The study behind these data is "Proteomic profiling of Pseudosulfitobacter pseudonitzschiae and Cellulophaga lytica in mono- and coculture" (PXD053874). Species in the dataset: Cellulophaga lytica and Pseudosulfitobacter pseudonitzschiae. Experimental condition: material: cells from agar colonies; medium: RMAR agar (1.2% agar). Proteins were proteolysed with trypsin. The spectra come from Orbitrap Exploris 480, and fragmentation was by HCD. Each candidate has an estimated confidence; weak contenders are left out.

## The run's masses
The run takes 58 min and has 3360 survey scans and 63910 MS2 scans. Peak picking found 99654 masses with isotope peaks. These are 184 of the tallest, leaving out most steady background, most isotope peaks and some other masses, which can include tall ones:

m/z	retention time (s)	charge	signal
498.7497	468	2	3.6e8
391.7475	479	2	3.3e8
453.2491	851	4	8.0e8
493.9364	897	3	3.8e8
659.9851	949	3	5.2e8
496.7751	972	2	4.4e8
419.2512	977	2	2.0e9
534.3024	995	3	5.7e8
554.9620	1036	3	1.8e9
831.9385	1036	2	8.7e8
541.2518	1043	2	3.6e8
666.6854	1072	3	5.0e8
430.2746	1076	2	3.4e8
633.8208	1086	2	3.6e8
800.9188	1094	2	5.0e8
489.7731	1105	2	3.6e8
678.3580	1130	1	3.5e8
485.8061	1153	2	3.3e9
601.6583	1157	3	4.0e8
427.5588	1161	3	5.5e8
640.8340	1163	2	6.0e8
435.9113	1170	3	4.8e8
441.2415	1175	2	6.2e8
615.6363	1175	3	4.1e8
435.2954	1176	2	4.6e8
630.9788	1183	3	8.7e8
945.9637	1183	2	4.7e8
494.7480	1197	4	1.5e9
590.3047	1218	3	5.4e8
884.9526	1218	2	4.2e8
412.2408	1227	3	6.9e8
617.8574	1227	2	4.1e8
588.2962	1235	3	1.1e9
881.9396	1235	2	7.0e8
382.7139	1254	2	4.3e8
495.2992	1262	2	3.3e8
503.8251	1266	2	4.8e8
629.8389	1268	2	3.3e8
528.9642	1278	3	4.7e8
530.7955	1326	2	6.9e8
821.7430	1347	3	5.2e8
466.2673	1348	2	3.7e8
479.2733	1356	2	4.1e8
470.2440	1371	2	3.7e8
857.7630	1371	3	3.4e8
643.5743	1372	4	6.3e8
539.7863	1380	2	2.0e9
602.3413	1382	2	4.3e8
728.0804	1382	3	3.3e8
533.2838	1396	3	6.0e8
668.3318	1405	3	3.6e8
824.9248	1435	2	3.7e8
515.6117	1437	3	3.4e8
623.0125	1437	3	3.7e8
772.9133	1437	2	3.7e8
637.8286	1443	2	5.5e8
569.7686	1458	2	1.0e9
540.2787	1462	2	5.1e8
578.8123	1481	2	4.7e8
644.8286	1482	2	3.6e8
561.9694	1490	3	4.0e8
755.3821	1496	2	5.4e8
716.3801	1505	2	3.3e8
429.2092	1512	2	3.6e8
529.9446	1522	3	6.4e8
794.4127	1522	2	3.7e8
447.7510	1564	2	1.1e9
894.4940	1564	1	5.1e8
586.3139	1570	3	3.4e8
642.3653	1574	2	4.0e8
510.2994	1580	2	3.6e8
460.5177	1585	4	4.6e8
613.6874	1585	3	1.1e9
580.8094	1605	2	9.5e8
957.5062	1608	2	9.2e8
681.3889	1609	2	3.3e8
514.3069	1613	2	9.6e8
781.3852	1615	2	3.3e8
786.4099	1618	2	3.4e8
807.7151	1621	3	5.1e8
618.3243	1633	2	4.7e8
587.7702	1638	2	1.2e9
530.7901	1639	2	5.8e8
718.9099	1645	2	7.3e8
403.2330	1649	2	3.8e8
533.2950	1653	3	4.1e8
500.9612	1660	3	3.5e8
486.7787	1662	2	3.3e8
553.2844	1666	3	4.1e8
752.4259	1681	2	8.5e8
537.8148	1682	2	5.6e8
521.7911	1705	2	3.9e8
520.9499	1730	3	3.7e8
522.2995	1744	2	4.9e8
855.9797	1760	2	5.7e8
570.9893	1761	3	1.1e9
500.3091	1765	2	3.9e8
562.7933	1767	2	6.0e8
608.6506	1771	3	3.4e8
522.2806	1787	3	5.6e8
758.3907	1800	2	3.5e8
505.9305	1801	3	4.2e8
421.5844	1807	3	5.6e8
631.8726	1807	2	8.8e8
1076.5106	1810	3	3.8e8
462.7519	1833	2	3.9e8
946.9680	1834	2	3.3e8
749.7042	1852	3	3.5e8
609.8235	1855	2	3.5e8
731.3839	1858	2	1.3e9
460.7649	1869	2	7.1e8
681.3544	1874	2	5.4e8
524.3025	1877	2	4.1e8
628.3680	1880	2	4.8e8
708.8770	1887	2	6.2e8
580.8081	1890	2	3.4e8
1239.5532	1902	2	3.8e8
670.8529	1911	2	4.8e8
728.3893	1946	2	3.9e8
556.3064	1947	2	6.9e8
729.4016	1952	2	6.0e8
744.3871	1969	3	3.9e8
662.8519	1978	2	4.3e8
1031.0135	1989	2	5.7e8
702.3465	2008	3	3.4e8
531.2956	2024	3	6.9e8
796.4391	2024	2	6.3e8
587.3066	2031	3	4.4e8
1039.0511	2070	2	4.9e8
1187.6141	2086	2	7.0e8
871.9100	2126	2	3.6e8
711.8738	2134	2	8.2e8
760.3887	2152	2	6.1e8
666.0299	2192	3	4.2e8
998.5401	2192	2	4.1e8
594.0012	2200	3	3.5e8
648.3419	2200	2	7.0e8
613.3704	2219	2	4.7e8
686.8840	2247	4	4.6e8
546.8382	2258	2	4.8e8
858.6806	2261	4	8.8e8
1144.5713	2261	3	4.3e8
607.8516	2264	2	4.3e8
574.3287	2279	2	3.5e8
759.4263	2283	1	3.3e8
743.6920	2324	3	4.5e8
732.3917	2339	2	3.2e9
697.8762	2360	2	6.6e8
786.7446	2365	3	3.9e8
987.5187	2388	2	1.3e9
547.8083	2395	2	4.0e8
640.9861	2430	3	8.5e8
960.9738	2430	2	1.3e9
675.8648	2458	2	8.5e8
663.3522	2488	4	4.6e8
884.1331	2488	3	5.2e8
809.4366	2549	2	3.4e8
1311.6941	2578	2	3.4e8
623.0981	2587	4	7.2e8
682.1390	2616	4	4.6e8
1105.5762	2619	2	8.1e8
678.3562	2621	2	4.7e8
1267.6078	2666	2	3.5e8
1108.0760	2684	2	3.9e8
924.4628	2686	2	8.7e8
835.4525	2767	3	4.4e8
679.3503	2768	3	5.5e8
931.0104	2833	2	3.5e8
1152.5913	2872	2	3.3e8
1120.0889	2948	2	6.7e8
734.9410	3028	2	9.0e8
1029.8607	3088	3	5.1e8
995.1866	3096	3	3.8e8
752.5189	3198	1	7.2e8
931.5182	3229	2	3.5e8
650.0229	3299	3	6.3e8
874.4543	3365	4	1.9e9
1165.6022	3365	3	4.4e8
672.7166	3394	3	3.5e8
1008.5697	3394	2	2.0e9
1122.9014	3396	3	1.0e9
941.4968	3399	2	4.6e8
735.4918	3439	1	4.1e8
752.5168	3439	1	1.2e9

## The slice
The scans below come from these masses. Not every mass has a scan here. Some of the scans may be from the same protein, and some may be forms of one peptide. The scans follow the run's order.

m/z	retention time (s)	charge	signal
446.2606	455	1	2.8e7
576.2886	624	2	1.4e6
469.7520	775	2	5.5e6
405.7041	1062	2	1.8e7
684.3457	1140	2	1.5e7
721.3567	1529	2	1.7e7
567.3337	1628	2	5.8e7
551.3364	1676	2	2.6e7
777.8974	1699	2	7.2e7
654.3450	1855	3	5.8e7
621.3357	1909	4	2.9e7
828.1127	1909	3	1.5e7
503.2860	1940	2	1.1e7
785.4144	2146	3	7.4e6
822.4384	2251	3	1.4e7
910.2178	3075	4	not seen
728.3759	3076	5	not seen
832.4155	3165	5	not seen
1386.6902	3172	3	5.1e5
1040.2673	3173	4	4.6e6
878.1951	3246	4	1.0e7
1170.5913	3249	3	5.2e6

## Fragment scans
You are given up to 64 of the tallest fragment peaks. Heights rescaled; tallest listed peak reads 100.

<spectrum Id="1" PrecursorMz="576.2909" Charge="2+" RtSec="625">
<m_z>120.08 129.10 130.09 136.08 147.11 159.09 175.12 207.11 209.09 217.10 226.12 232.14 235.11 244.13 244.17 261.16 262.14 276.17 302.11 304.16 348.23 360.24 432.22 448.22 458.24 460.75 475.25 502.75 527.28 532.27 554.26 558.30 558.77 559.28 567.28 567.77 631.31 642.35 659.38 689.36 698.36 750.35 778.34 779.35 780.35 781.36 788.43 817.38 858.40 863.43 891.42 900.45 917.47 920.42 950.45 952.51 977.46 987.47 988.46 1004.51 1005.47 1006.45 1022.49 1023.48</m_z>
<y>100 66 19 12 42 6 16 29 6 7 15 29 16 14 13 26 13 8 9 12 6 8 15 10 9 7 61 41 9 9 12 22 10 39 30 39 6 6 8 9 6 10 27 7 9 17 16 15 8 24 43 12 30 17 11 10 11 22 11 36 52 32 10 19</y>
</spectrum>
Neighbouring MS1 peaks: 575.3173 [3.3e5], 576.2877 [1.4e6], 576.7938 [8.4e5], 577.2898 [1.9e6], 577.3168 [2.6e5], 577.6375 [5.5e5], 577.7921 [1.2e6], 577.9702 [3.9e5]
Marked peaks:
ion	m/z
y1	147.11
y2	261.16
y5	659.38
y6	788.43
y7	917.47
y8	1004.51
y8(2+)	502.75
b2	235.11
b6	778.34
b7	891.42
b8	1005.47
y1-18	129.10
y1-17	130.09
y2-17	244.13
y5-17	642.35
y7-17	900.45
b2-18	217.10
b8-18	987.47
a2	207.11
a6	750.35
a7	863.43
precursor-18(2+)	567.28
precursor-17(2+)	567.77
imm(F)	120.08
ID: FSEEREINK (99%)
From: ATP synthase gamma chain (atpG, F0RHV6)

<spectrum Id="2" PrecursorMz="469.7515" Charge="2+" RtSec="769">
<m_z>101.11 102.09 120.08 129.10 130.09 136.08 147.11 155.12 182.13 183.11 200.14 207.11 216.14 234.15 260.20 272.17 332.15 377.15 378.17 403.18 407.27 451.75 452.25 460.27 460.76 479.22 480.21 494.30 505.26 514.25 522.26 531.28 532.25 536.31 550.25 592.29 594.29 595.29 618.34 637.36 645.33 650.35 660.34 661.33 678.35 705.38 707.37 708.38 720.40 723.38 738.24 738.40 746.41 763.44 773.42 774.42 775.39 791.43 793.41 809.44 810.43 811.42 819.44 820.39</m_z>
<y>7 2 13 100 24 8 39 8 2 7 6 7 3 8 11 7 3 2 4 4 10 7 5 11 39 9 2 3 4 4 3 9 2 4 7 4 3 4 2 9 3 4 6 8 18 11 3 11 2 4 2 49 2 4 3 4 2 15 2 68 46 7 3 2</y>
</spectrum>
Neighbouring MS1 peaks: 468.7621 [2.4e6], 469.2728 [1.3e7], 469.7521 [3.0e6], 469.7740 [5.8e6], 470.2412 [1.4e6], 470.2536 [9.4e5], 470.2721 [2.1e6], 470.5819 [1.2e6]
Marked peaks:
ion	m/z
y1	147.11
y2	234.15
y4	494.30
y6	723.38
b2	216.14
y1-18	129.10
y1-17	130.09
y5-17	592.29
a1	101.11
imm(F)	120.08
ID: KSNDFLSK (50%)
From: ATP synthase gamma chain (atpG, F0RHV6), if the peptide is right
Probable second peptide in the scan: KATTEFIK (2+, m/z 469.27): b2 200.14, y2 260.20, y3 407.27, b5 531.28, y4 536.31, y5 637.36, b6 678.35, y6 738.40, b7 791.43, y7 809.44

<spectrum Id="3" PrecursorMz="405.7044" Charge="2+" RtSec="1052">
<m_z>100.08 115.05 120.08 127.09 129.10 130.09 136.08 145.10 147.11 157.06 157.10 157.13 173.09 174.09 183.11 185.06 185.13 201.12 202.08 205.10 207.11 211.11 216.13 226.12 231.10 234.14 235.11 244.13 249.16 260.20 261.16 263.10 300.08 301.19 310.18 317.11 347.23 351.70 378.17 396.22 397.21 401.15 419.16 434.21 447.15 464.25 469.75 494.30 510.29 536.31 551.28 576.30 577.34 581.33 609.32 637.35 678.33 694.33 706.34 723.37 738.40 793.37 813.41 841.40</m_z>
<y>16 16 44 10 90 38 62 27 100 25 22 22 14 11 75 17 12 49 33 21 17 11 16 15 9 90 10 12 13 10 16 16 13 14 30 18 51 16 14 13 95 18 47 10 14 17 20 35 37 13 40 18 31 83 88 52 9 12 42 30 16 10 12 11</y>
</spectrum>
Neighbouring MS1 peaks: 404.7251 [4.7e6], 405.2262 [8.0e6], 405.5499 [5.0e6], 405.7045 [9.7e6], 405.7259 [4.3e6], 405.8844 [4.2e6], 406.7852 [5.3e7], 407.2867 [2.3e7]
Marked peaks:
ion	m/z
y1	147.11
y2	234.14
y3	347.23
y4	494.30
y5	609.32
y6	723.37
b2	202.08
b3	317.11
y1-18	129.10
y1-17	130.09
y2-18	216.13
y6-17	706.34
b2-17	185.06
b3-17	300.08
b4-17	447.15
a2	174.09
imm(F)	120.08
ID: SNDFLSK (95%)
From: ATP synthase gamma chain (atpG, F0RHV6)

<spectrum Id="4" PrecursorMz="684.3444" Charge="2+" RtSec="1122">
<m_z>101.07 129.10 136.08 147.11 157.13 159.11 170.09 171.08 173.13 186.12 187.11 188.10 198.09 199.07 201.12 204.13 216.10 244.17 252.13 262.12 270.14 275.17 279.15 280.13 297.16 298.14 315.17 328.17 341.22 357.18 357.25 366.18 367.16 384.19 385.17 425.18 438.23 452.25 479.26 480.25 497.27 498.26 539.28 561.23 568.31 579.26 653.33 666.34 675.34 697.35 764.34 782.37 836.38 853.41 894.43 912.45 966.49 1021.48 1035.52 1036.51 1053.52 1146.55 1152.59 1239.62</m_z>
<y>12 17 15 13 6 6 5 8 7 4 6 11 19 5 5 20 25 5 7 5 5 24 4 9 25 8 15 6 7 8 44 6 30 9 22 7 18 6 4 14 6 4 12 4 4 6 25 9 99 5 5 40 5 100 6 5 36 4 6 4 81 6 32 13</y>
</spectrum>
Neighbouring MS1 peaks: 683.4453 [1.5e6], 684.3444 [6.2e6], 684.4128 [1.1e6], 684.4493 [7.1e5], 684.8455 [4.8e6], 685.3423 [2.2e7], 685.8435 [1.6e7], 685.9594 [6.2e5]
Marked peaks:
ion	m/z
y1	147.11
y2	204.13
y3	275.17
y4	438.23
y5	539.28
y6	653.33
y7	782.37
y8	853.41
y9	966.49
y10	1053.52
y11	1152.59
y12	1239.62
b2	216.10
b3	315.17
y1-18	129.10
y2-18	186.12
y2-17	187.11
y8-17	836.38
y10-18	1035.52
b2-18	198.09
b2-17	199.07
b3-18	297.16
b3-17	298.14
b4-18	384.19
b4-17	385.17
b5-18	497.27
b5-17	498.26
b6-18	568.31
b7-18	697.35
b9-18	912.45
b11-18	1146.55
a1	101.07
a2	188.10
precursor-18(2+)	675.34
internal SL-28	173.13
internal SL	201.12
imm(Y)	136.08
ID: QSVSLAENTYAGK (99%)
From: ATP synthase gamma chain (atpG, F0RHV6)

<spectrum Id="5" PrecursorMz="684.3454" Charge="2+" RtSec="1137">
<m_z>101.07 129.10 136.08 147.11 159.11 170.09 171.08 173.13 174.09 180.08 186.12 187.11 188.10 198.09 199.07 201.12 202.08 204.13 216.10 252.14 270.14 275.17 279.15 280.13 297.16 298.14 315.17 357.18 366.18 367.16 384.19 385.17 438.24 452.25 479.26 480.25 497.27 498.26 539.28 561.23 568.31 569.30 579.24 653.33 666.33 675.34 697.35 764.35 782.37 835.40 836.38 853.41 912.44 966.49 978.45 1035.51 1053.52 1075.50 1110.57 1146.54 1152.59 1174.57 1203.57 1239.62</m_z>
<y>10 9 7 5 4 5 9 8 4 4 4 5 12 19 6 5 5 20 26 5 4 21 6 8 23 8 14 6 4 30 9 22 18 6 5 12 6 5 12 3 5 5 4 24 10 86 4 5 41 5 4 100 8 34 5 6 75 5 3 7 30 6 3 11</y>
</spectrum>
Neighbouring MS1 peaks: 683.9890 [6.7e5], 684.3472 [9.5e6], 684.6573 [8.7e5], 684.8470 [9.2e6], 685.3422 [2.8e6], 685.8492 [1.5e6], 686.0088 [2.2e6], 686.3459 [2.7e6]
The same precursor as scan 4 and at about the same time. Shared peaks include that scan's y5, y6, y7, y8, y9, y10, y11 and y12.
Marked peaks:
ion	m/z
y1	147.11
y2	204.13
y3	275.17
y4	438.24
y5	539.28
y6	653.33
y7	782.37
y8	853.41
y9	966.49
y10	1053.52
y11	1152.59
y12	1239.62
b2	216.10
b3	315.17
y1-18	129.10
y2-18	186.12
y2-17	187.11
y7-18	764.35
y8-18	835.40
y8-17	836.38
y10-18	1035.51
b2-18	198.09
b2-17	199.07
b3-18	297.16
b3-17	298.14
b4-18	384.19
b4-17	385.17
b5-18	497.27
b5-17	498.26
b6-18	568.31
b6-17	569.30
b7-18	697.35
b9-18	912.44
b10-18	1075.50
b11-18	1146.54
b12-18	1203.57
a1	101.07
a2	188.10
precursor-18(2+)	675.34
internal SL-28	173.13
internal SL	201.12
imm(Y)	136.08
ID: QSVSLAENTYAGK (99%)
From: ATP synthase gamma chain (atpG, F0RHV6)

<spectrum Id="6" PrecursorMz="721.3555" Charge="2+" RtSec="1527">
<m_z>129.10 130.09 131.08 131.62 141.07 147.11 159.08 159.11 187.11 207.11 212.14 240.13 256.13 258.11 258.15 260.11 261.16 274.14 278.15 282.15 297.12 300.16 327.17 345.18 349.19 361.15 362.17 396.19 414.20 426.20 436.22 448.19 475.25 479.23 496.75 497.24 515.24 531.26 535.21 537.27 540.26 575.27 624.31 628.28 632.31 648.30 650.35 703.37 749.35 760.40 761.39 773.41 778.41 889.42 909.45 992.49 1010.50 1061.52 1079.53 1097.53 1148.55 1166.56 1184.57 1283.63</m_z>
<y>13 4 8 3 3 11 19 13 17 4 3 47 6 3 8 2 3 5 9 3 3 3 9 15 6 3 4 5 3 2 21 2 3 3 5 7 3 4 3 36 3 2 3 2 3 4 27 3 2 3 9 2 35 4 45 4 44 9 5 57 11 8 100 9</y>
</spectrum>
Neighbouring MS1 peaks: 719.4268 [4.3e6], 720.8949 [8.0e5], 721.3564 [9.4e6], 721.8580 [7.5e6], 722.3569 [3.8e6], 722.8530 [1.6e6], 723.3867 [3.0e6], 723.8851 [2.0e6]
Marked peaks:
ion	m/z
y1	147.11
y2	278.15
y3	349.19
y4	436.22
y5	537.27
y6	650.35
y7	778.41
y8	909.45
y9	1010.50
y10	1097.53
y11	1184.57
y12	1283.63
b2	159.08
b3	258.15
b4	345.18
y1-18	129.10
y1-17	130.09
y7-18	760.40
y7-17	761.39
y9-18	992.49
y9-18(2+)	496.75
y9-17(2+)	497.24
y10-18	1079.53
y10-18(2+)	540.26
y11-18	1166.56
b2-18	141.07
b3-18	240.13
b4-18	327.17
b5-18	414.20
b6-18	515.24
a2	131.08
internal SV-28	159.11
internal SV	187.11
internal SVS-18	256.13
internal MQ	260.11
internal SVS	274.14
internal TMQ	361.15
internal STMQ	448.19
ID: ASVSSTMQITSAMK (99%)
From: ATP synthase gamma chain (atpG, F0RHV6)

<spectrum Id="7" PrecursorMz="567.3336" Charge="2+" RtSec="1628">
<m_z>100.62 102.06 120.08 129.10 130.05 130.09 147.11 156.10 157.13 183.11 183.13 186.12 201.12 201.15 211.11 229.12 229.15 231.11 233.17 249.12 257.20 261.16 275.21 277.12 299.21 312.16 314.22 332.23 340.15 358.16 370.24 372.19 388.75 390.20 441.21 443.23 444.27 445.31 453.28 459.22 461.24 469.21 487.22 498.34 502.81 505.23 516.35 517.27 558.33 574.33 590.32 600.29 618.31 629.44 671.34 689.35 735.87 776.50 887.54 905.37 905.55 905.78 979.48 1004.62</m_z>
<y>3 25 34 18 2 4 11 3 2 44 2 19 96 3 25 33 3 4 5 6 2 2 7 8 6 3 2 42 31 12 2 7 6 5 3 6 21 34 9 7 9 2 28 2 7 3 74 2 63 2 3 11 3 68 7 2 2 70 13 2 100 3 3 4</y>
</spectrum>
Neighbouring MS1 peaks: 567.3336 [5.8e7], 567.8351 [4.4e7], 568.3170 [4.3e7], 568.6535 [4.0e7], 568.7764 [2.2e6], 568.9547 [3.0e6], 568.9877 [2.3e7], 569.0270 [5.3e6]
Marked peaks:
ion	m/z
y1	147.11
y2	275.21
y3	332.23
y4	445.31
y5	516.35
y6	629.44
y7	776.50
y7(2+)	388.75
y8	905.55
y8(2+)	453.28
y9	1004.62
y9(2+)	502.81
b2	229.12
b3	358.16
b4	505.23
b5	618.31
b6	689.35
y1-18	129.10
y1-17	130.09
y2-18	257.20
y3-18	314.22
y8-18	887.54
y8-18(2+)	444.27
b2-18	211.11
b3-18	340.15
b4-18	487.22
b6-18	671.34
a1	102.06
a2	201.12
a5	590.32
precursor-18(2+)	558.33
internal GK	186.12
internal FL-28	233.17
internal EF-28	249.12
internal FL	261.16
internal EF	277.12
internal IGK	299.21
internal AIGK	370.24
internal EFL-18	372.19
internal EFL	390.20
internal EFLA	461.24
imm(F)	120.08
ID: EVEFLAIGKK (99%)
From: ATP synthase gamma chain (atpG, F0RHV6)

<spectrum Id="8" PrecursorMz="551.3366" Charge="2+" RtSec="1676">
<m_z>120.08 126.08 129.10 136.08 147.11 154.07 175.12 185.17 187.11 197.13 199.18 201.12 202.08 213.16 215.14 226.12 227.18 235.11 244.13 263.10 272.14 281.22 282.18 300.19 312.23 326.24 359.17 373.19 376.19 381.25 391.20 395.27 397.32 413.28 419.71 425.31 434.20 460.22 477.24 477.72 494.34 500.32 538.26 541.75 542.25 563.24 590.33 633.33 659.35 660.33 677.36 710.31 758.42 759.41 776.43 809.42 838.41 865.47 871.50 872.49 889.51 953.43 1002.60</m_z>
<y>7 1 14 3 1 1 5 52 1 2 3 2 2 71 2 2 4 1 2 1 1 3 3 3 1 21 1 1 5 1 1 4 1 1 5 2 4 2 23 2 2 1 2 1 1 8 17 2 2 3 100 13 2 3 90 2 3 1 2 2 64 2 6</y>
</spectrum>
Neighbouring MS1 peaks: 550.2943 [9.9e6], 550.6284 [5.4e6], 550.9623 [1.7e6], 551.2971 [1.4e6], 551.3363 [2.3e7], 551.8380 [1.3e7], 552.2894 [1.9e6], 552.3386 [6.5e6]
Marked peaks:
ion	m/z
y1	175.12
y3	376.19
y4	477.24
y5	590.33
y6	677.36
y7	776.43
y8	889.51
y9	1002.60
b2	213.16
b3	326.24
b4	425.31
y2-17	272.14
y3-17	359.17
y4-17	460.22
y6-18	659.35
y6-17	660.33
y7-18	758.42
y7-17	759.41
y8-18	871.50
y8-17	872.49
b5-18	494.34
a2	185.17
a4	397.32
internal VS	187.11
internal IT-18	197.13
internal LI-28	199.18
internal SI	201.12
internal SN	202.08
internal IT	215.14
internal LI	227.18
internal IVS-18	282.18
internal IVS	300.19
internal LIVS	413.28
ID: VLIVSITSNR (99%)
From: ATP synthase gamma chain (atpG, F0RHV6)

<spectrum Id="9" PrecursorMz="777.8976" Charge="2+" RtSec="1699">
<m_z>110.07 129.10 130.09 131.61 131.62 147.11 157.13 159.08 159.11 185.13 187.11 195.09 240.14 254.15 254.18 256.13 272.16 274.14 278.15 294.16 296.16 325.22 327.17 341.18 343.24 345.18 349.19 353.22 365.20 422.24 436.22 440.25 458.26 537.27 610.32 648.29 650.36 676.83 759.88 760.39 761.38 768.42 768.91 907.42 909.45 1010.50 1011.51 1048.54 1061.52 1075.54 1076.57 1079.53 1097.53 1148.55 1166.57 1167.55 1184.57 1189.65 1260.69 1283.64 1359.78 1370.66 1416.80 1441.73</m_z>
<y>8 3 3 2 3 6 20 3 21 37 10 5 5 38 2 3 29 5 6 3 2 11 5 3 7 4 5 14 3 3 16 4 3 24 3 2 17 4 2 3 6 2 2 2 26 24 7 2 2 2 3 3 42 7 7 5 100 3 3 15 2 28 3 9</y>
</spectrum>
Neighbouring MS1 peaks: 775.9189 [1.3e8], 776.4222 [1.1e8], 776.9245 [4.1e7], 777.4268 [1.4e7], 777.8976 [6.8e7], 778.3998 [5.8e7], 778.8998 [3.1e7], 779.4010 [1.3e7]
Against scan 6, this peptide measures about 113.08 Da heavier. The peaks in common include that scan's y4, y5, y6, y8, y9, y10, y11 and y12. Moved by the same mass: scan 6's b2 to 272.16 (b3 here), b4 to 458.26 (b5 here).
Marked peaks:
ion	m/z
y1	147.11
y2	278.15
y3	349.19
y4	436.22
y5	537.27
y6	650.36
y8	909.45
y9	1010.50
y10	1097.53
y11	1184.57
y12	1283.64
y13	1370.66
b2	185.13
b3	272.16
b5	458.26
y1-18	129.10
y1-17	130.09
y7-17	761.38
y10-18	1079.53
y13-18(2+)	676.83
b3-18	254.15
b4-18	353.22
b5-18	440.25
a2	157.13
internal AS	159.08
internal SV-28	159.11
internal SV	187.11
internal SVS-18	256.13
internal SVS	274.14
internal ASVS	345.18
ID: IASVSSTMQITSAMK (99%)
From: ATP synthase gamma chain (atpG, F0RHV6)

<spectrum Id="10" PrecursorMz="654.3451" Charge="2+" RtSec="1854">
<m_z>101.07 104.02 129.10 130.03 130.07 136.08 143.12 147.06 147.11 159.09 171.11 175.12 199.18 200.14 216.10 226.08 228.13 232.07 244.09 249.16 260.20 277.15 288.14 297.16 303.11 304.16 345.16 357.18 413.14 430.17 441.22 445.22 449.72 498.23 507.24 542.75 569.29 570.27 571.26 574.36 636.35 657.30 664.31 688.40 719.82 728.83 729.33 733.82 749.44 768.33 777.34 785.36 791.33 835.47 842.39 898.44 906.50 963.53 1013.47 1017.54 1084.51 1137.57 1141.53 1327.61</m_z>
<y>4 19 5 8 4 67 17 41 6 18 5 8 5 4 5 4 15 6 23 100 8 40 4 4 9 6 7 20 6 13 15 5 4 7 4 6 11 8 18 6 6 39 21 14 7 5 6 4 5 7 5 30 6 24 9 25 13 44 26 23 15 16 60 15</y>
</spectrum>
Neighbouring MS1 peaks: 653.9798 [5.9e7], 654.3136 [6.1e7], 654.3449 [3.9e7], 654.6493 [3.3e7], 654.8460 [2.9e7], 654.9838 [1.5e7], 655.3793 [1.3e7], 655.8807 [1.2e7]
Marked peaks:
ion	m/z
y1	147.11
y2	260.20
y5	574.36
y6	688.40
y7	835.47
y8	906.50
y9	963.53
y10	1137.57
y10(2+)	569.29
b2	171.11
b3	345.16
y1-18	129.10
a2	143.12
ID: GLC[+71.0371]GAFNSNILK (90%)
From: ATP synthase gamma chain (atpG, F0RHV6)
Probable second peptide in the scan: YIINEWGADLQSEHER (3+, m/z 653.98): y1 175.12, b2 277.15, y2 304.16, y3 441.22, y4 570.27, y5 657.30, y6 785.36, y7 898.44, y8 1013.47, y9 1084.51, y10 1141.53, y11 1327.61

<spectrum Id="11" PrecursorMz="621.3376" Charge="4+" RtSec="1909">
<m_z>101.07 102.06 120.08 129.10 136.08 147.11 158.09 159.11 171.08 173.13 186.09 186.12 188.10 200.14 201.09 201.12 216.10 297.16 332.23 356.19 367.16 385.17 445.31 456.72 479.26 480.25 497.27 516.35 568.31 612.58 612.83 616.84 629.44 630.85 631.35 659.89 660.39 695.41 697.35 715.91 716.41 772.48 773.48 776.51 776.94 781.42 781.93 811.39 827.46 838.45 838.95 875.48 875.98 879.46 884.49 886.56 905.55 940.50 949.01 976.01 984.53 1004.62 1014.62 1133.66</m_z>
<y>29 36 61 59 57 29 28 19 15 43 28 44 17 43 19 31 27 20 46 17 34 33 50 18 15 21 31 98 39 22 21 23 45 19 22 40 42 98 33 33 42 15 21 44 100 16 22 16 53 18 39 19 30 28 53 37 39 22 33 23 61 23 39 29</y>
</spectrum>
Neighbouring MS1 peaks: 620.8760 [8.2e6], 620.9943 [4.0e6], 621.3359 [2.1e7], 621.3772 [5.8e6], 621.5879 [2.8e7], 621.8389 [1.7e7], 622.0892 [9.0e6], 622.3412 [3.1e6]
Relative to scan 7, the neutral mass is about 1348.67 Da heavier. Recurring here: that scan's y1, y3, y4, y5, y6, y7, y8 and y9.
Marked peaks:
ion	m/z
y1	147.11
y3	332.23
y4	445.31
y5	516.35
y6	629.44
y7	776.51
y8	905.55
y9	1004.62
y10	1133.66
y12(2+)	659.89
y13(2+)	695.41
y14(2+)	776.94
y15(2+)	827.46
y16(2+)	884.49
y17(2+)	949.01
y18(2+)	984.53
b2	216.10
y1-18	129.10
y16-18(2+)	875.48
y16-17(2+)	875.98
y17-17(2+)	940.50
y18-17(2+)	976.01
b3-18	297.16
b4-17	385.17
b5-18	497.27
b6-18	568.31
b7-18	697.35
b8-18	811.39
a1	101.07
a2	188.10
precursor-18(4+)	616.84
internal SL-28	173.13
internal GK	186.12
internal AE	201.09
internal SL	201.12
imm(E)	102.06
imm(F)	120.08
imm(Y)	136.08
y12(2+) isotope	660.39
ID: QSVSLAENTYAGKEVEFLAIGKK (99%)
From: ATP synthase gamma chain (atpG, F0RHV6)

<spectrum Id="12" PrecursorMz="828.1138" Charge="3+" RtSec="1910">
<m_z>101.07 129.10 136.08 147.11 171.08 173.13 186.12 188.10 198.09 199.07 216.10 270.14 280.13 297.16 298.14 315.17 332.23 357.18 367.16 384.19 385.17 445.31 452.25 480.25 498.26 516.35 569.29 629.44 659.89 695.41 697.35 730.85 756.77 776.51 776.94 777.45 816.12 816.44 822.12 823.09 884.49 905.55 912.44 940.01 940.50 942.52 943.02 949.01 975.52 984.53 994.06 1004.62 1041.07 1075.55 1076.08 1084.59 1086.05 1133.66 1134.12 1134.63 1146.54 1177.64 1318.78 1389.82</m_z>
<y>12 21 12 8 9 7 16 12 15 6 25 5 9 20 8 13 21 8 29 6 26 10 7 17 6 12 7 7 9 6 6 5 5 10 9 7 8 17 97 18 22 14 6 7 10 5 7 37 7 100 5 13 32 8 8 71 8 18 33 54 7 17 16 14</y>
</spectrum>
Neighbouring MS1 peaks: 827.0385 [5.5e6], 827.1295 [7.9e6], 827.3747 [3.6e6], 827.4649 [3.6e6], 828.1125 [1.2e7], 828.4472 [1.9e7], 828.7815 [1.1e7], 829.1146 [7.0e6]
The same neutral mass as scan 11, in a different charge state and at about the same time. Shared peaks include scan 11's y9, y10, y12(2+), y13(2+), y14(2+), y16(2+), y17(2+) and y18(2+).
Marked peaks:
ion	m/z
y1	147.11
y3	332.23
y4	445.31
y5	516.35
y6	629.44
y7	776.51
y8	905.55
y9	1004.62
y10	1133.66
y12	1318.78
y12(2+)	659.89
y13	1389.82
y13(2+)	695.41
y14(2+)	776.94
y16(2+)	884.49
y17(2+)	949.01
y18(2+)	984.53
y19(2+)	1041.07
y20(2+)	1084.59
y21(2+)	1134.12
y22(2+)	1177.64
b2	216.10
b3	315.17
y1-18	129.10
y17-18(2+)	940.01
y17-17(2+)	940.50
y18-18(2+)	975.52
y20-17(2+)	1076.08
b2-18	198.09
b2-17	199.07
b3-18	297.16
b3-17	298.14
b4-18	384.19
b4-17	385.17
b5-17	498.26
b6-17	569.29
b7-18	697.35
b9-18	912.44
b11-18	1146.54
b14-18(2+)	730.85
a1	101.07
a2	188.10
precursor-18(3+)	822.12
internal GK	186.12
imm(Y)	136.08
y21(2+) isotope	1134.63
ID: QSVSLAENTYAGKEVEFLAIGKK (99%)
From: ATP synthase gamma chain (atpG, F0RHV6)

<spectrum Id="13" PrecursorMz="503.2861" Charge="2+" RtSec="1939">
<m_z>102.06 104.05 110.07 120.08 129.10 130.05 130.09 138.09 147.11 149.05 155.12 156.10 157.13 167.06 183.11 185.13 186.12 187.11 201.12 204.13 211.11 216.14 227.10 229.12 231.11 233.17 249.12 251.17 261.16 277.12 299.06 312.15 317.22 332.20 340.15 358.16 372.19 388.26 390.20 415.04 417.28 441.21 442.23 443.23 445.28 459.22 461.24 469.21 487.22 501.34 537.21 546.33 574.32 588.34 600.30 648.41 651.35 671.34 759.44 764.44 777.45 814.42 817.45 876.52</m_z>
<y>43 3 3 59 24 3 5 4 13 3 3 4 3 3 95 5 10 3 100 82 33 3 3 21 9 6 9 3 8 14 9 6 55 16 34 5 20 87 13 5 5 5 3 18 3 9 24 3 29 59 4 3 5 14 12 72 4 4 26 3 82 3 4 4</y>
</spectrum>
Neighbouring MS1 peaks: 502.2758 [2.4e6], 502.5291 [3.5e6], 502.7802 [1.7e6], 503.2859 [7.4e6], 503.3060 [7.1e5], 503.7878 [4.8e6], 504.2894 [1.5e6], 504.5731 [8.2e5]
Against scan 7, this peptide measures about 128.10 Da lighter. Recurring here: scan 7's b2, b3 and y1. Shifted by that mass: scan 7's y3 to 204.13 (y2 here), y4 to 317.22 (y3 here), y5 to 388.26 (y4 here), y6 to 501.34 (y5 here), y7 to 648.41 (y6 here).
Marked peaks:
ion	m/z
y1	147.11
y2	204.13
y3	317.22
y4	388.26
y5	501.34
y5(2+)	251.17
y6	648.41
y7	777.45
y8	876.52
b2	229.12
b3	358.16
y1-18	129.10
y1-17	130.09
y2-18	186.12
y2-17	187.11
y7-18	759.44
b2-18	211.11
b3-18	340.15
b4-18	487.22
b5-18	600.30
b6-18	671.34
a1	102.06
a2	201.12
internal LA-28	157.13
internal LA	185.13
internal FL-28	233.17
internal EF-28	249.12
internal FL	261.16
internal EF	277.12
internal FLA	332.20
internal EFL-18	372.19
internal EFL	390.20
internal FLAI	445.28
internal EFLA	461.24
imm(F)	120.08
ID: EVEFLAIGK (99%)
From: ATP synthase gamma chain (atpG, F0RHV6)

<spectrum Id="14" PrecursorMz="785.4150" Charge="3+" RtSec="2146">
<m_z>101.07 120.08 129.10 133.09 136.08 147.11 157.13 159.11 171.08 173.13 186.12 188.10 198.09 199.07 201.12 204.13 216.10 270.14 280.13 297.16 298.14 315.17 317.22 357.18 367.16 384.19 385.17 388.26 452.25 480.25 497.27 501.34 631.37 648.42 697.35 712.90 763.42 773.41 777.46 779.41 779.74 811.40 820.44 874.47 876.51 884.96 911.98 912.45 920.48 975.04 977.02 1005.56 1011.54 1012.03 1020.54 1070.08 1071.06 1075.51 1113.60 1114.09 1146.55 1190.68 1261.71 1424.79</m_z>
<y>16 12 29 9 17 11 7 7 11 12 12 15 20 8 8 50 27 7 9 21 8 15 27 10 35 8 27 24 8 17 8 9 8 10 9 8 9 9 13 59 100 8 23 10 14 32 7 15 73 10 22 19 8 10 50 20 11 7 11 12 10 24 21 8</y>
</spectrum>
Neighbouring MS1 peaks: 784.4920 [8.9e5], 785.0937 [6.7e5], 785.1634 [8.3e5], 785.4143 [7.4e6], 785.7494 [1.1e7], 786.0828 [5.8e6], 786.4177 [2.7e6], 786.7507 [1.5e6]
Relative to scan 12, the neutral mass is about 128.10 Da lighter. Shared peaks include that scan's b2, b3 and y1. Moved by the same mass: that scan's y3 to 204.13 (y2 here), y4 to 317.22 (y3 here), y5 to 388.26 (y4 here), y6 to 501.34 (y5 here), y7 to 648.42 (y6 here).
Marked peaks:
ion	m/z
y1	147.11
y2	204.13
y3	317.22
y3(2+)	159.11
y4	388.26
y5	501.34
y6	648.42
y7	777.46
y8	876.51
y9	1005.56
y11	1190.68
y12	1261.71
y12(2+)	631.37
y13	1424.79
y13(2+)	712.90
y14(2+)	763.42
y15(2+)	820.44
y16(2+)	884.96
y17(2+)	920.48
y18(2+)	977.02
y19(2+)	1020.54
y20(2+)	1070.08
y21(2+)	1113.60
b2	216.10
b3	315.17
y1-18	129.10
y2-18	186.12
y17-17(2+)	911.98
y19-18(2+)	1011.54
y19-17(2+)	1012.03
b2-18	198.09
b2-17	199.07
b3-18	297.16
b3-17	298.14
b4-18	384.19
b4-17	385.17
b5-18	497.27
b7-18	697.35
b8-18	811.40
b9-18	912.45
b10-18	1075.51
b11-18	1146.55
a1	101.07
a2	188.10
precursor-18(3+)	779.41
precursor-17(3+)	779.74
internal SL-28	173.13
internal SL	201.12
imm(F)	120.08
imm(Y)	136.08
ID: QSVSLAENTYAGKEVEFLAIGK (99%)
From: ATP synthase gamma chain (atpG, F0RHV6)

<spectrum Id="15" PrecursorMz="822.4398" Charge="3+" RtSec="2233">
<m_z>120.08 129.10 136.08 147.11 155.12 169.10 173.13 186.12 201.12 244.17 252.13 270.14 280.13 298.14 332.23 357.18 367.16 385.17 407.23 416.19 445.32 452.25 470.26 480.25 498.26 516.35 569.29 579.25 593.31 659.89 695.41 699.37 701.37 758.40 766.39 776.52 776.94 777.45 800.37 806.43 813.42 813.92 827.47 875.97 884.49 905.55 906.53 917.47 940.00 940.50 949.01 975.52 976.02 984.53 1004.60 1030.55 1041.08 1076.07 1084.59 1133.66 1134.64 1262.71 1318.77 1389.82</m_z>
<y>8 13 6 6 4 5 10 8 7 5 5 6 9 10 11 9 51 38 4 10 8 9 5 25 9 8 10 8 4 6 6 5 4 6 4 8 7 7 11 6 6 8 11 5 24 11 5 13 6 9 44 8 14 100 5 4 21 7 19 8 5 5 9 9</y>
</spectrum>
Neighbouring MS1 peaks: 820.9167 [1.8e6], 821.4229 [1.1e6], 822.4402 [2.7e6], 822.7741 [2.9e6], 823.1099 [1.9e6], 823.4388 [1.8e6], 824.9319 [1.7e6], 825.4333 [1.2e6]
Compared with scan 12, this peptide measures about 17.02 Da lighter. Shared peaks include scan 12's y13, y13(2+), y14(2+), y16(2+), y17(2+), y18(2+), y19(2+) and y20(2+). Shifted by that mass: scan 12's b3 to 298.14.
Marked peaks:
ion	m/z
y1	147.11
y3	332.23
y4	445.32
y5	516.35
y7	776.52
y8	905.55
y9	1004.60
y10	1133.66
y12	1318.77
y12(2+)	659.89
y13	1389.82
y13(2+)	695.41
y14(2+)	776.94
y15(2+)	827.47
y16(2+)	884.49
y17(2+)	949.01
y18(2+)	984.53
y19(2+)	1041.08
y20(2+)	1084.59
b3	298.14
b4	385.17
b5	498.26
b6	569.29
y1-18	129.10
y16-17(2+)	875.97
y17-18(2+)	940.00
y17-17(2+)	940.50
y18-18(2+)	975.52
y18-17(2+)	976.02
y20-17(2+)	1076.07
b3-18	280.13
b4-18	367.16
b5-18	480.25
a3	270.14
a4	357.18
a5	470.26
internal SL-28	173.13
internal GK	186.12
internal SL	201.12
imm(F)	120.08
imm(Y)	136.08
ID: (pyro)-QSVSLAENTYAGKEVEFLAIGKK (99%)
From: ATP synthase gamma chain (atpG, F0RHV6)

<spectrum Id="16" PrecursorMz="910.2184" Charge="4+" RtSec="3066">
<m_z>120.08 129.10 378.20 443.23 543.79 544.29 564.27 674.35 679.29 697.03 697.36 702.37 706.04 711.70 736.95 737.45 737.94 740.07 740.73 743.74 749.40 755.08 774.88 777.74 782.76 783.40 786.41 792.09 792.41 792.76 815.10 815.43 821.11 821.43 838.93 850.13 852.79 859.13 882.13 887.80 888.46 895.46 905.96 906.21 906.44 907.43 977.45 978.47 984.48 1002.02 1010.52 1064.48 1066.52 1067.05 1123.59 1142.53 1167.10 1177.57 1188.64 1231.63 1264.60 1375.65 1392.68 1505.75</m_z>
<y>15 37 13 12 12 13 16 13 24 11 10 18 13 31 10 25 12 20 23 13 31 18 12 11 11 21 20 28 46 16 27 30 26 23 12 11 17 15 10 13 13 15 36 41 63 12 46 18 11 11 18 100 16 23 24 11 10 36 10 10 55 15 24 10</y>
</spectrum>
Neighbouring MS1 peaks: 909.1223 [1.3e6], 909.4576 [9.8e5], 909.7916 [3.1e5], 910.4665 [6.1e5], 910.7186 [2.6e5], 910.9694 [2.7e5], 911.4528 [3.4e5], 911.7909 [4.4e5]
Marked peaks:
ion	m/z
y4	378.20
y6	564.27
y7	679.29
y10	977.45
y11	1064.48
y12	1177.57
y13	1264.60
y14	1392.68
y15	1505.75
y20(3+)	697.36
b4	443.23
b10(2+)	543.79
b14(2+)	774.88
b15(2+)	838.93
b16(2+)	895.46
b18(2+)	1010.52
b19(2+)	1067.05
b19(3+)	711.70
b20(2+)	1123.59
b20(3+)	749.40
b21(3+)	792.09
b22(3+)	821.11
b24(3+)	887.80
y1-18	129.10
y14-17	1375.65
b18-17(2+)	1002.02
precursor-17(4+)	905.96
b10(2+) isotope	544.29
precursor-17(4+) isotope	906.21
ID: KAQDAITAMRPYSDKLTELLQSLSANLDADSGSK (90%)
From: ATP synthase gamma chain (atpG, F0RHV6)

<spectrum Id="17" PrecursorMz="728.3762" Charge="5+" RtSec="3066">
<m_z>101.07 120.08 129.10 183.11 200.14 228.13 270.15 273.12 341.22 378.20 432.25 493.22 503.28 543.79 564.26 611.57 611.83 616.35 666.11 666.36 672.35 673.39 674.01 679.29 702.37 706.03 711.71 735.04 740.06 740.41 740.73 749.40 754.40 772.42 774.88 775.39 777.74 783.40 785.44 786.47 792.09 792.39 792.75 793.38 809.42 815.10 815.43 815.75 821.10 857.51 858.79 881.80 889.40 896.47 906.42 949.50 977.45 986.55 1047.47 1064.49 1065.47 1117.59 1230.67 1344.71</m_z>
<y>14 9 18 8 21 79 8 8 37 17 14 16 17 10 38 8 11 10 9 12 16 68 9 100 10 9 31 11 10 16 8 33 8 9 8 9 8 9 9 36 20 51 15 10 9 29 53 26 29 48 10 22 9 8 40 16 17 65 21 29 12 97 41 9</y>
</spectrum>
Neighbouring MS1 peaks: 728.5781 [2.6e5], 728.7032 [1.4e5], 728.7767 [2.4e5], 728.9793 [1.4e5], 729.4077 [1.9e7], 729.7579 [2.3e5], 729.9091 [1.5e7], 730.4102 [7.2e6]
The same neutral mass as scan 16, at another charge and at about the same time. Shared peaks include scan 16's b20(3+), b21(3+), b22(3+), y4, y6, y7, y10 and y11.
Marked peaks:
ion	m/z
y4	378.20
y5	493.22
y6	564.26
y7	679.29
y9	906.42
y10	977.45
y11	1064.49
b2	200.14
b10(2+)	543.79
b14(2+)	774.88
b18(3+)	674.01
b19(3+)	711.71
b20(3+)	749.40
b21(3+)	792.09
b22(3+)	821.10
b23(3+)	858.79
b26(3+)	949.50
y1-18	129.10
y9-17	889.40
y11-17	1047.47
b2-17	183.11
internal SAN	273.12
imm(Q)	101.07
ID: KAQDAITAMRPYSDKLTELLQSLSANLDADSGSK (90%)
From: ATP synthase gamma chain (atpG, F0RHV6)

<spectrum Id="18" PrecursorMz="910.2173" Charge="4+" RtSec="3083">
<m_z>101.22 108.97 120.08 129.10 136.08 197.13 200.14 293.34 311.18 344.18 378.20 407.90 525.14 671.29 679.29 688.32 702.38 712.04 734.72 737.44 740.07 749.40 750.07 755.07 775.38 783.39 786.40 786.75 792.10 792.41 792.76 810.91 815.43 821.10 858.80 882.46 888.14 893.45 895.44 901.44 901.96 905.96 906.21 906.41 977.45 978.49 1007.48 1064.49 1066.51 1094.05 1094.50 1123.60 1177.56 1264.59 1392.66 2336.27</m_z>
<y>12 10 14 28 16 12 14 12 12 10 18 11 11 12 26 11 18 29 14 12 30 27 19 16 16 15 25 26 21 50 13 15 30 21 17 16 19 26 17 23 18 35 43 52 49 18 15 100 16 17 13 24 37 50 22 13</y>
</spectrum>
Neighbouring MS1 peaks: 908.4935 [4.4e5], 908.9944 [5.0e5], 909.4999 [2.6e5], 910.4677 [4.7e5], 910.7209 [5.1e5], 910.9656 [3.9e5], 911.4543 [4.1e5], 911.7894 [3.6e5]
The same precursor as scan 16 and at about the same time. The peaks in common include that scan's b22(3+), y4, y7, y10, y11, y12, y13 and y14.
Marked peaks:
ion	m/z
y4	378.20
y7	679.29
y9	906.41
y10	977.45
y11	1064.49
y12	1177.56
y13	1264.59
y14	1392.66
b2	200.14
b20(2+)	1123.60
b20(3+)	749.40
b21(3+)	792.10
b22(3+)	821.10
b23(3+)	858.80
y1-18	129.10
y14-17(2+)	688.32
y21-18(2+)	1094.05
b3-17	311.18
precursor-17(4+)	905.96
imm(Y)	136.08
precursor-17(4+) isotope	906.21
ID: KAQDAITAMRPYSDKLTELLQSLSANLDADSGSK (90%)
From: ATP synthase gamma chain (atpG, F0RHV6)

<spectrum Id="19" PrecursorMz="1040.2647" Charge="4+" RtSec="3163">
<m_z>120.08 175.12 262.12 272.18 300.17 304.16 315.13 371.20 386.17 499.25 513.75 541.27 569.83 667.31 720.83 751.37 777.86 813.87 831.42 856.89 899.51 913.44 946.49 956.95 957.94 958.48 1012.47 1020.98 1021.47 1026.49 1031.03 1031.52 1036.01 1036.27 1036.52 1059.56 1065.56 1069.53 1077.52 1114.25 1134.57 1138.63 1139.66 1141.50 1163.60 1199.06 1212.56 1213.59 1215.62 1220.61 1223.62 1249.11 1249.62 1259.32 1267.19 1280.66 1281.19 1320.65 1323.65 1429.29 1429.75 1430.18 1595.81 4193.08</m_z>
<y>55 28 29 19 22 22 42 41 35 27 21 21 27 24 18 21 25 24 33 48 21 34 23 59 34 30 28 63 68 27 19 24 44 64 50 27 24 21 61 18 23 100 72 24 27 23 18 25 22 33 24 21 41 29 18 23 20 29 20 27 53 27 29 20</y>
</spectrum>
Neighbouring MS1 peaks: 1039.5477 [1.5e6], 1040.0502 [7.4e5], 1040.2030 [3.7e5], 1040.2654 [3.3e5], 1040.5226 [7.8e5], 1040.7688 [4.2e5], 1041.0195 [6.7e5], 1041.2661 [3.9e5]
Marked peaks:
ion	m/z
y1	175.12
y2	304.16
y5	667.31
y9	1026.49
y9(2+)	513.75
y10	1141.50
y11	1212.56
y13(2+)	720.83
y14(2+)	777.86
y16(2+)	856.89
y17(2+)	913.44
y18(2+)	956.95
y19(2+)	1020.98
y20(2+)	1077.52
y23(2+)	1249.11
y33(3+)	1220.61
b3	315.13
b4	386.17
b5	499.25
b9	958.48
b15(2+)	831.42
b19(2+)	1059.56
b22(2+)	1223.62
b34(3+)	1213.59
y19-17(2+)	1012.47
precursor-17(4+)	1036.01
imm(F)	120.08
y23(2+) isotope	1249.62
ID: AQDAITAMRPYSDKLTELLQSLSANLDADSGSKFSEER (99%)
From: ATP synthase gamma chain (atpG, F0RHV6)

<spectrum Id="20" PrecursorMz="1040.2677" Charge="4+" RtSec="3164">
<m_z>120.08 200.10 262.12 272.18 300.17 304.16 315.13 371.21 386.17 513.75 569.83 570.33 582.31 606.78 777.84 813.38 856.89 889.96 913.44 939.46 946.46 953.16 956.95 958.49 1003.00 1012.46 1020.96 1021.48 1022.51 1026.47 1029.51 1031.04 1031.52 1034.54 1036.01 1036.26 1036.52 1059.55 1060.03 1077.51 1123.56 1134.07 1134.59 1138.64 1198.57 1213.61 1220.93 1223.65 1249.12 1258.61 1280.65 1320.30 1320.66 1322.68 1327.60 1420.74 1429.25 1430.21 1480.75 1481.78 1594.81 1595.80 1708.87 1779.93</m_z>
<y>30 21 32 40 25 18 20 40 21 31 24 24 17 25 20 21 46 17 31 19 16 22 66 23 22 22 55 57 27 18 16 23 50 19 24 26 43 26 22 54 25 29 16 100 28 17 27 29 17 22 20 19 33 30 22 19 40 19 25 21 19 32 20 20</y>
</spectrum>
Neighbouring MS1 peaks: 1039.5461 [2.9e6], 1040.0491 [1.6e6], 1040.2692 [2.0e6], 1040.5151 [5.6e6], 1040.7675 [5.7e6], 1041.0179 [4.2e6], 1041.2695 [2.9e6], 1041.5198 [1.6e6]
Same precursor as scan 19 and at about the same time. Recurring here: scan 19's y9(2+), y14(2+), y16(2+), y17(2+), y18(2+), y19(2+), y20(2+) and y23(2+).
Marked peaks:
ion	m/z
y2	304.16
y8	939.46
y9	1026.47
y9(2+)	513.75
y11(2+)	606.78
y14(2+)	777.84
y15(2+)	813.38
y16(2+)	856.89
y17(2+)	913.44
y18(2+)	956.95
y19(2+)	1020.96
y20(2+)	1077.51
y21(2+)	1134.07
y22(2+)	1198.57
y23(2+)	1249.12
y36(3+)	1320.30
y37(4+)	1022.51
b2	200.10
b3	315.13
b4	386.17
b9	958.49
b17(2+)	946.46
b18(2+)	1003.00
b19(2+)	1059.55
b20(2+)	1123.56
b22(2+)	1223.65
b34(3+)	1213.61
y19-17(2+)	1012.46
b23-17(2+)	1258.61
precursor-17(4+)	1036.01
imm(F)	120.08
precursor-17(4+) isotope	1036.26
precursor-17(4+) 2nd isotope	1036.52
ID: AQDAITAMRPYSDKLTELLQSLSANLDADSGSKFSEER (99%)
From: ATP synthase gamma chain (atpG, F0RHV6)

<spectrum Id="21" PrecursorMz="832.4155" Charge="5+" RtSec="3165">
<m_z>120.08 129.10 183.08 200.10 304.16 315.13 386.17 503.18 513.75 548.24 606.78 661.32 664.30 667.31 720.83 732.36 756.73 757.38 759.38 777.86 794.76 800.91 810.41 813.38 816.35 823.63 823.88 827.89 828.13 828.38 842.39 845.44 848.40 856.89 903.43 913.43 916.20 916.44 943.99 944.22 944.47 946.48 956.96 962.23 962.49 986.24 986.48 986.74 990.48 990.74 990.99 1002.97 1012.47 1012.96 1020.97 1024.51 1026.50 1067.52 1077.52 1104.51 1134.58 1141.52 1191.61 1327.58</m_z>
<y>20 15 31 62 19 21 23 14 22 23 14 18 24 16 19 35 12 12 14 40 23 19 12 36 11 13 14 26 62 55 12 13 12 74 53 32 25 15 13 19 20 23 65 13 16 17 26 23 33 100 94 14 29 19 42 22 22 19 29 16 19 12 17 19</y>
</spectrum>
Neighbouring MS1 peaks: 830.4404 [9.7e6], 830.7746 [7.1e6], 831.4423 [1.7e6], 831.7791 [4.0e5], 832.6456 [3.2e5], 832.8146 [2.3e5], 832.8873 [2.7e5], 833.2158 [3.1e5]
Same neutral mass as scan 20, in a different charge state and at about the same time. The peaks in common include scan 20's y11(2+), y14(2+), y15(2+), y16(2+), y17(2+), y18(2+), y19(2+) and y20(2+).
Marked peaks:
ion	m/z
y2	304.16
y5	667.31
y9	1026.50
y9(2+)	513.75
y10	1141.52
y11(2+)	606.78
y12	1327.58
y12(2+)	664.30
y13(2+)	720.83
y14(2+)	777.86
y15(2+)	813.38
y16(2+)	856.89
y17(2+)	913.43
y18(2+)	956.96
y19(2+)	1020.97
y20(2+)	1077.52
y29(3+)	1067.52
b2	200.10
b3	315.13
b4	386.17
y19-17(2+)	1012.47
b2-17	183.08
imm(F)	120.08
ID: AQDAITAMRPYSDKLTELLQSLSANLDADSGSKFSEER (99%)
From: ATP synthase gamma chain (atpG, F0RHV6)

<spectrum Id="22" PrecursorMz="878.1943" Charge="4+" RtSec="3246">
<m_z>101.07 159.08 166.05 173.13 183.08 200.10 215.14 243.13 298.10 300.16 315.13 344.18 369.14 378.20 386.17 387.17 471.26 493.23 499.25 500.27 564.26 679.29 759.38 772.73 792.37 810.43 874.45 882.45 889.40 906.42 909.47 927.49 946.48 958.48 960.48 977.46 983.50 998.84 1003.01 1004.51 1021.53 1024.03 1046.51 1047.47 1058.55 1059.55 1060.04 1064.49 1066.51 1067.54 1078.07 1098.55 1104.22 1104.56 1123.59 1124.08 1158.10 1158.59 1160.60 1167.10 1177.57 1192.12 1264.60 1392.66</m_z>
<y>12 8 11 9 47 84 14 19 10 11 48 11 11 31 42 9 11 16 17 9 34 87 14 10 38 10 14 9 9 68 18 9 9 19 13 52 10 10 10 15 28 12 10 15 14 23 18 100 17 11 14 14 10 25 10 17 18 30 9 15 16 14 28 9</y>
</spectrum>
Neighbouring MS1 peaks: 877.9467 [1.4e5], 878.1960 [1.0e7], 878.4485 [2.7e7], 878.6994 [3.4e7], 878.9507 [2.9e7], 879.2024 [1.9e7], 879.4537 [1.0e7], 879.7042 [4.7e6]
Compared with scan 18, the neutral mass is about 128.09 Da lighter. Shared peaks include scan 18's y4, y7, y9, y10, y11, y12, y13 and y14. Shifted by that mass, divided by the ion's charge: scan 18's b20(2+) to 1059.55 (b19(2+) here).
Marked peaks:
ion	m/z
y4	378.20
y5	493.23
y6	564.26
y7	679.29
y8	792.37
y9	906.42
y10	977.46
y11	1064.49
y12	1177.57
y13	1264.60
y14	1392.66
y28(3+)	1004.51
y31(3+)	1104.22
b2	200.10
b3	315.13
b4	386.17
b5	499.25
b9	958.48
b18(2+)	1003.01
b19(2+)	1059.55
b20(2+)	1123.59
b21(2+)	1167.10
y9-17	889.40
y11-17	1047.47
b2-17	183.08
b3-17	298.10
b4-17	369.14
b21-18(2+)	1158.10
b21-17(2+)	1158.59
a5	471.26
internal SA	159.08
internal IT	215.14
internal EL	243.13
internal DAI	300.16
internal LTE	344.18
imm(Q)	101.07
y31(3+) isotope	1104.56
b20(2+) isotope	1124.08
ID: AQDAITAMRPYSDKLTELLQSLSANLDADSGSK (99%)
From: ATP synthase gamma chain (atpG, F0RHV6)

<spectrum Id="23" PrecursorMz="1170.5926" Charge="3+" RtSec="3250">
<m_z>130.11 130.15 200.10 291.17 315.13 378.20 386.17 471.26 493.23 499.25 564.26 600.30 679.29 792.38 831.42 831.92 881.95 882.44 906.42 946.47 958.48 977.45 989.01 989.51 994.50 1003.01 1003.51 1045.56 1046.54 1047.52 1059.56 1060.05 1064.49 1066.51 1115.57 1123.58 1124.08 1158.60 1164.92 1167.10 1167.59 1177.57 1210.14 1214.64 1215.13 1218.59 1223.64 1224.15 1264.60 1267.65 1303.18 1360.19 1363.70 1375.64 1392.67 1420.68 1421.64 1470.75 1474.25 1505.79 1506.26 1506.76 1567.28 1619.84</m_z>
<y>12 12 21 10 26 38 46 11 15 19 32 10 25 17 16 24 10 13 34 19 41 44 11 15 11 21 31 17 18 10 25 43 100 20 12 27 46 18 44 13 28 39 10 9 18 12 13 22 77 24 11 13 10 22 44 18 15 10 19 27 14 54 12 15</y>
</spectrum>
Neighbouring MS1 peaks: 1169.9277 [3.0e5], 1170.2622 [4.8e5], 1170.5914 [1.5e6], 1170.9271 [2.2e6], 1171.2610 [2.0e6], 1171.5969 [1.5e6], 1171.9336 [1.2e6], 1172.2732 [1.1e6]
The same neutral mass as scan 22, at another charge and at about the same time. Shared peaks include scan 22's y7, y8, y9, y10, y11, y12, y13 and y14.
Marked peaks:
ion	m/z
y3	291.17
y4	378.20
y5	493.23
y6	564.26
y7	679.29
y8	792.38
y9	906.42
y10	977.45
y11	1064.49
y12	1177.57
y13	1264.60
y14	1392.67
y20(2+)	1045.56
y28(2+)	1506.26
b2	200.10
b3	315.13
b4	386.17
b5	499.25
b6	600.30
b9	958.48
b11	1218.59
b15(2+)	831.42
b16(2+)	881.95
b17(2+)	946.47
b18(2+)	1003.01
b19(2+)	1059.56
b20(2+)	1123.58
b21(2+)	1167.10
b22(2+)	1223.64
y14-17	1375.64
y24-18(2+)	1267.65
b18-17(2+)	994.50
b21-17(2+)	1158.60
b22-18(2+)	1214.64
b22-17(2+)	1215.13
a5	471.26
precursor-17(3+)	1164.92
b15(2+) isotope	831.92
b18(2+) isotope	1003.51
b20(2+) isotope	1124.08
b21(2+) isotope	1167.59
b22(2+) isotope	1224.15
ID: AQDAITAMRPYSDKLTELLQSLSANLDADSGSK (99%)
From: ATP synthase gamma chain (atpG, F0RHV6)

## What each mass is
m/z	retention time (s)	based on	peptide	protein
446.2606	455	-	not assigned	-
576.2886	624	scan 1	FSEEREINK	atpG
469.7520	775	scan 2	KSNDFLSK (uncertain)	atpG, if the peptide is right
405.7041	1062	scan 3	SNDFLSK	atpG
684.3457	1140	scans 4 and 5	QSVSLAENTYAGK	atpG
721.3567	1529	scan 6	ASVSSTMQITSAMK	atpG
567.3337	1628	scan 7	EVEFLAIGKK	atpG
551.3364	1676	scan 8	VLIVSITSNR	atpG
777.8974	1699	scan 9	IASVSSTMQITSAMK	atpG
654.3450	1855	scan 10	GLC[+71.0371]GAFNSNILK	atpG
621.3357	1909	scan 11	QSVSLAENTYAGKEVEFLAIGKK	atpG
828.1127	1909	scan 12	QSVSLAENTYAGKEVEFLAIGKK	atpG
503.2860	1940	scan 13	EVEFLAIGK	atpG
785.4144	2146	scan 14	QSVSLAENTYAGKEVEFLAIGK	atpG
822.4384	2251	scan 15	(pyro)-QSVSLAENTYAGKEVEFLAIGKK	atpG
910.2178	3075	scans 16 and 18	KAQDAITAMRPYSDKLTELLQSLSANLDADSGSK	atpG
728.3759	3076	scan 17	KAQDAITAMRPYSDKLTELLQSLSANLDADSGSK	atpG
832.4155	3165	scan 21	AQDAITAMRPYSDKLTELLQSLSANLDADSGSKFSEER	atpG
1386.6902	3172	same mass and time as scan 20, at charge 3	AQDAITAMRPYSDKLTELLQSLSANLDADSGSKFSEER	atpG
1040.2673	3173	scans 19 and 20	AQDAITAMRPYSDKLTELLQSLSANLDADSGSKFSEER	atpG
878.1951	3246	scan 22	AQDAITAMRPYSDKLTELLQSLSANLDADSGSK	atpG
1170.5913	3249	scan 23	AQDAITAMRPYSDKLTELLQSLSANLDADSGSK	atpG

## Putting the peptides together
- Scans 1, 3, 4, 5, 6, 7, 8, 9, 10, 11, 12, 13, 14, 15, 16, 17, 18, 19, 20, 21, 22 and 23: 14 peptides of ATP synthase gamma chain (atpG, F0RHV6). These scans cover residues 19-33 and 42-136 of its 298 residues. Scan 2 may belong here too.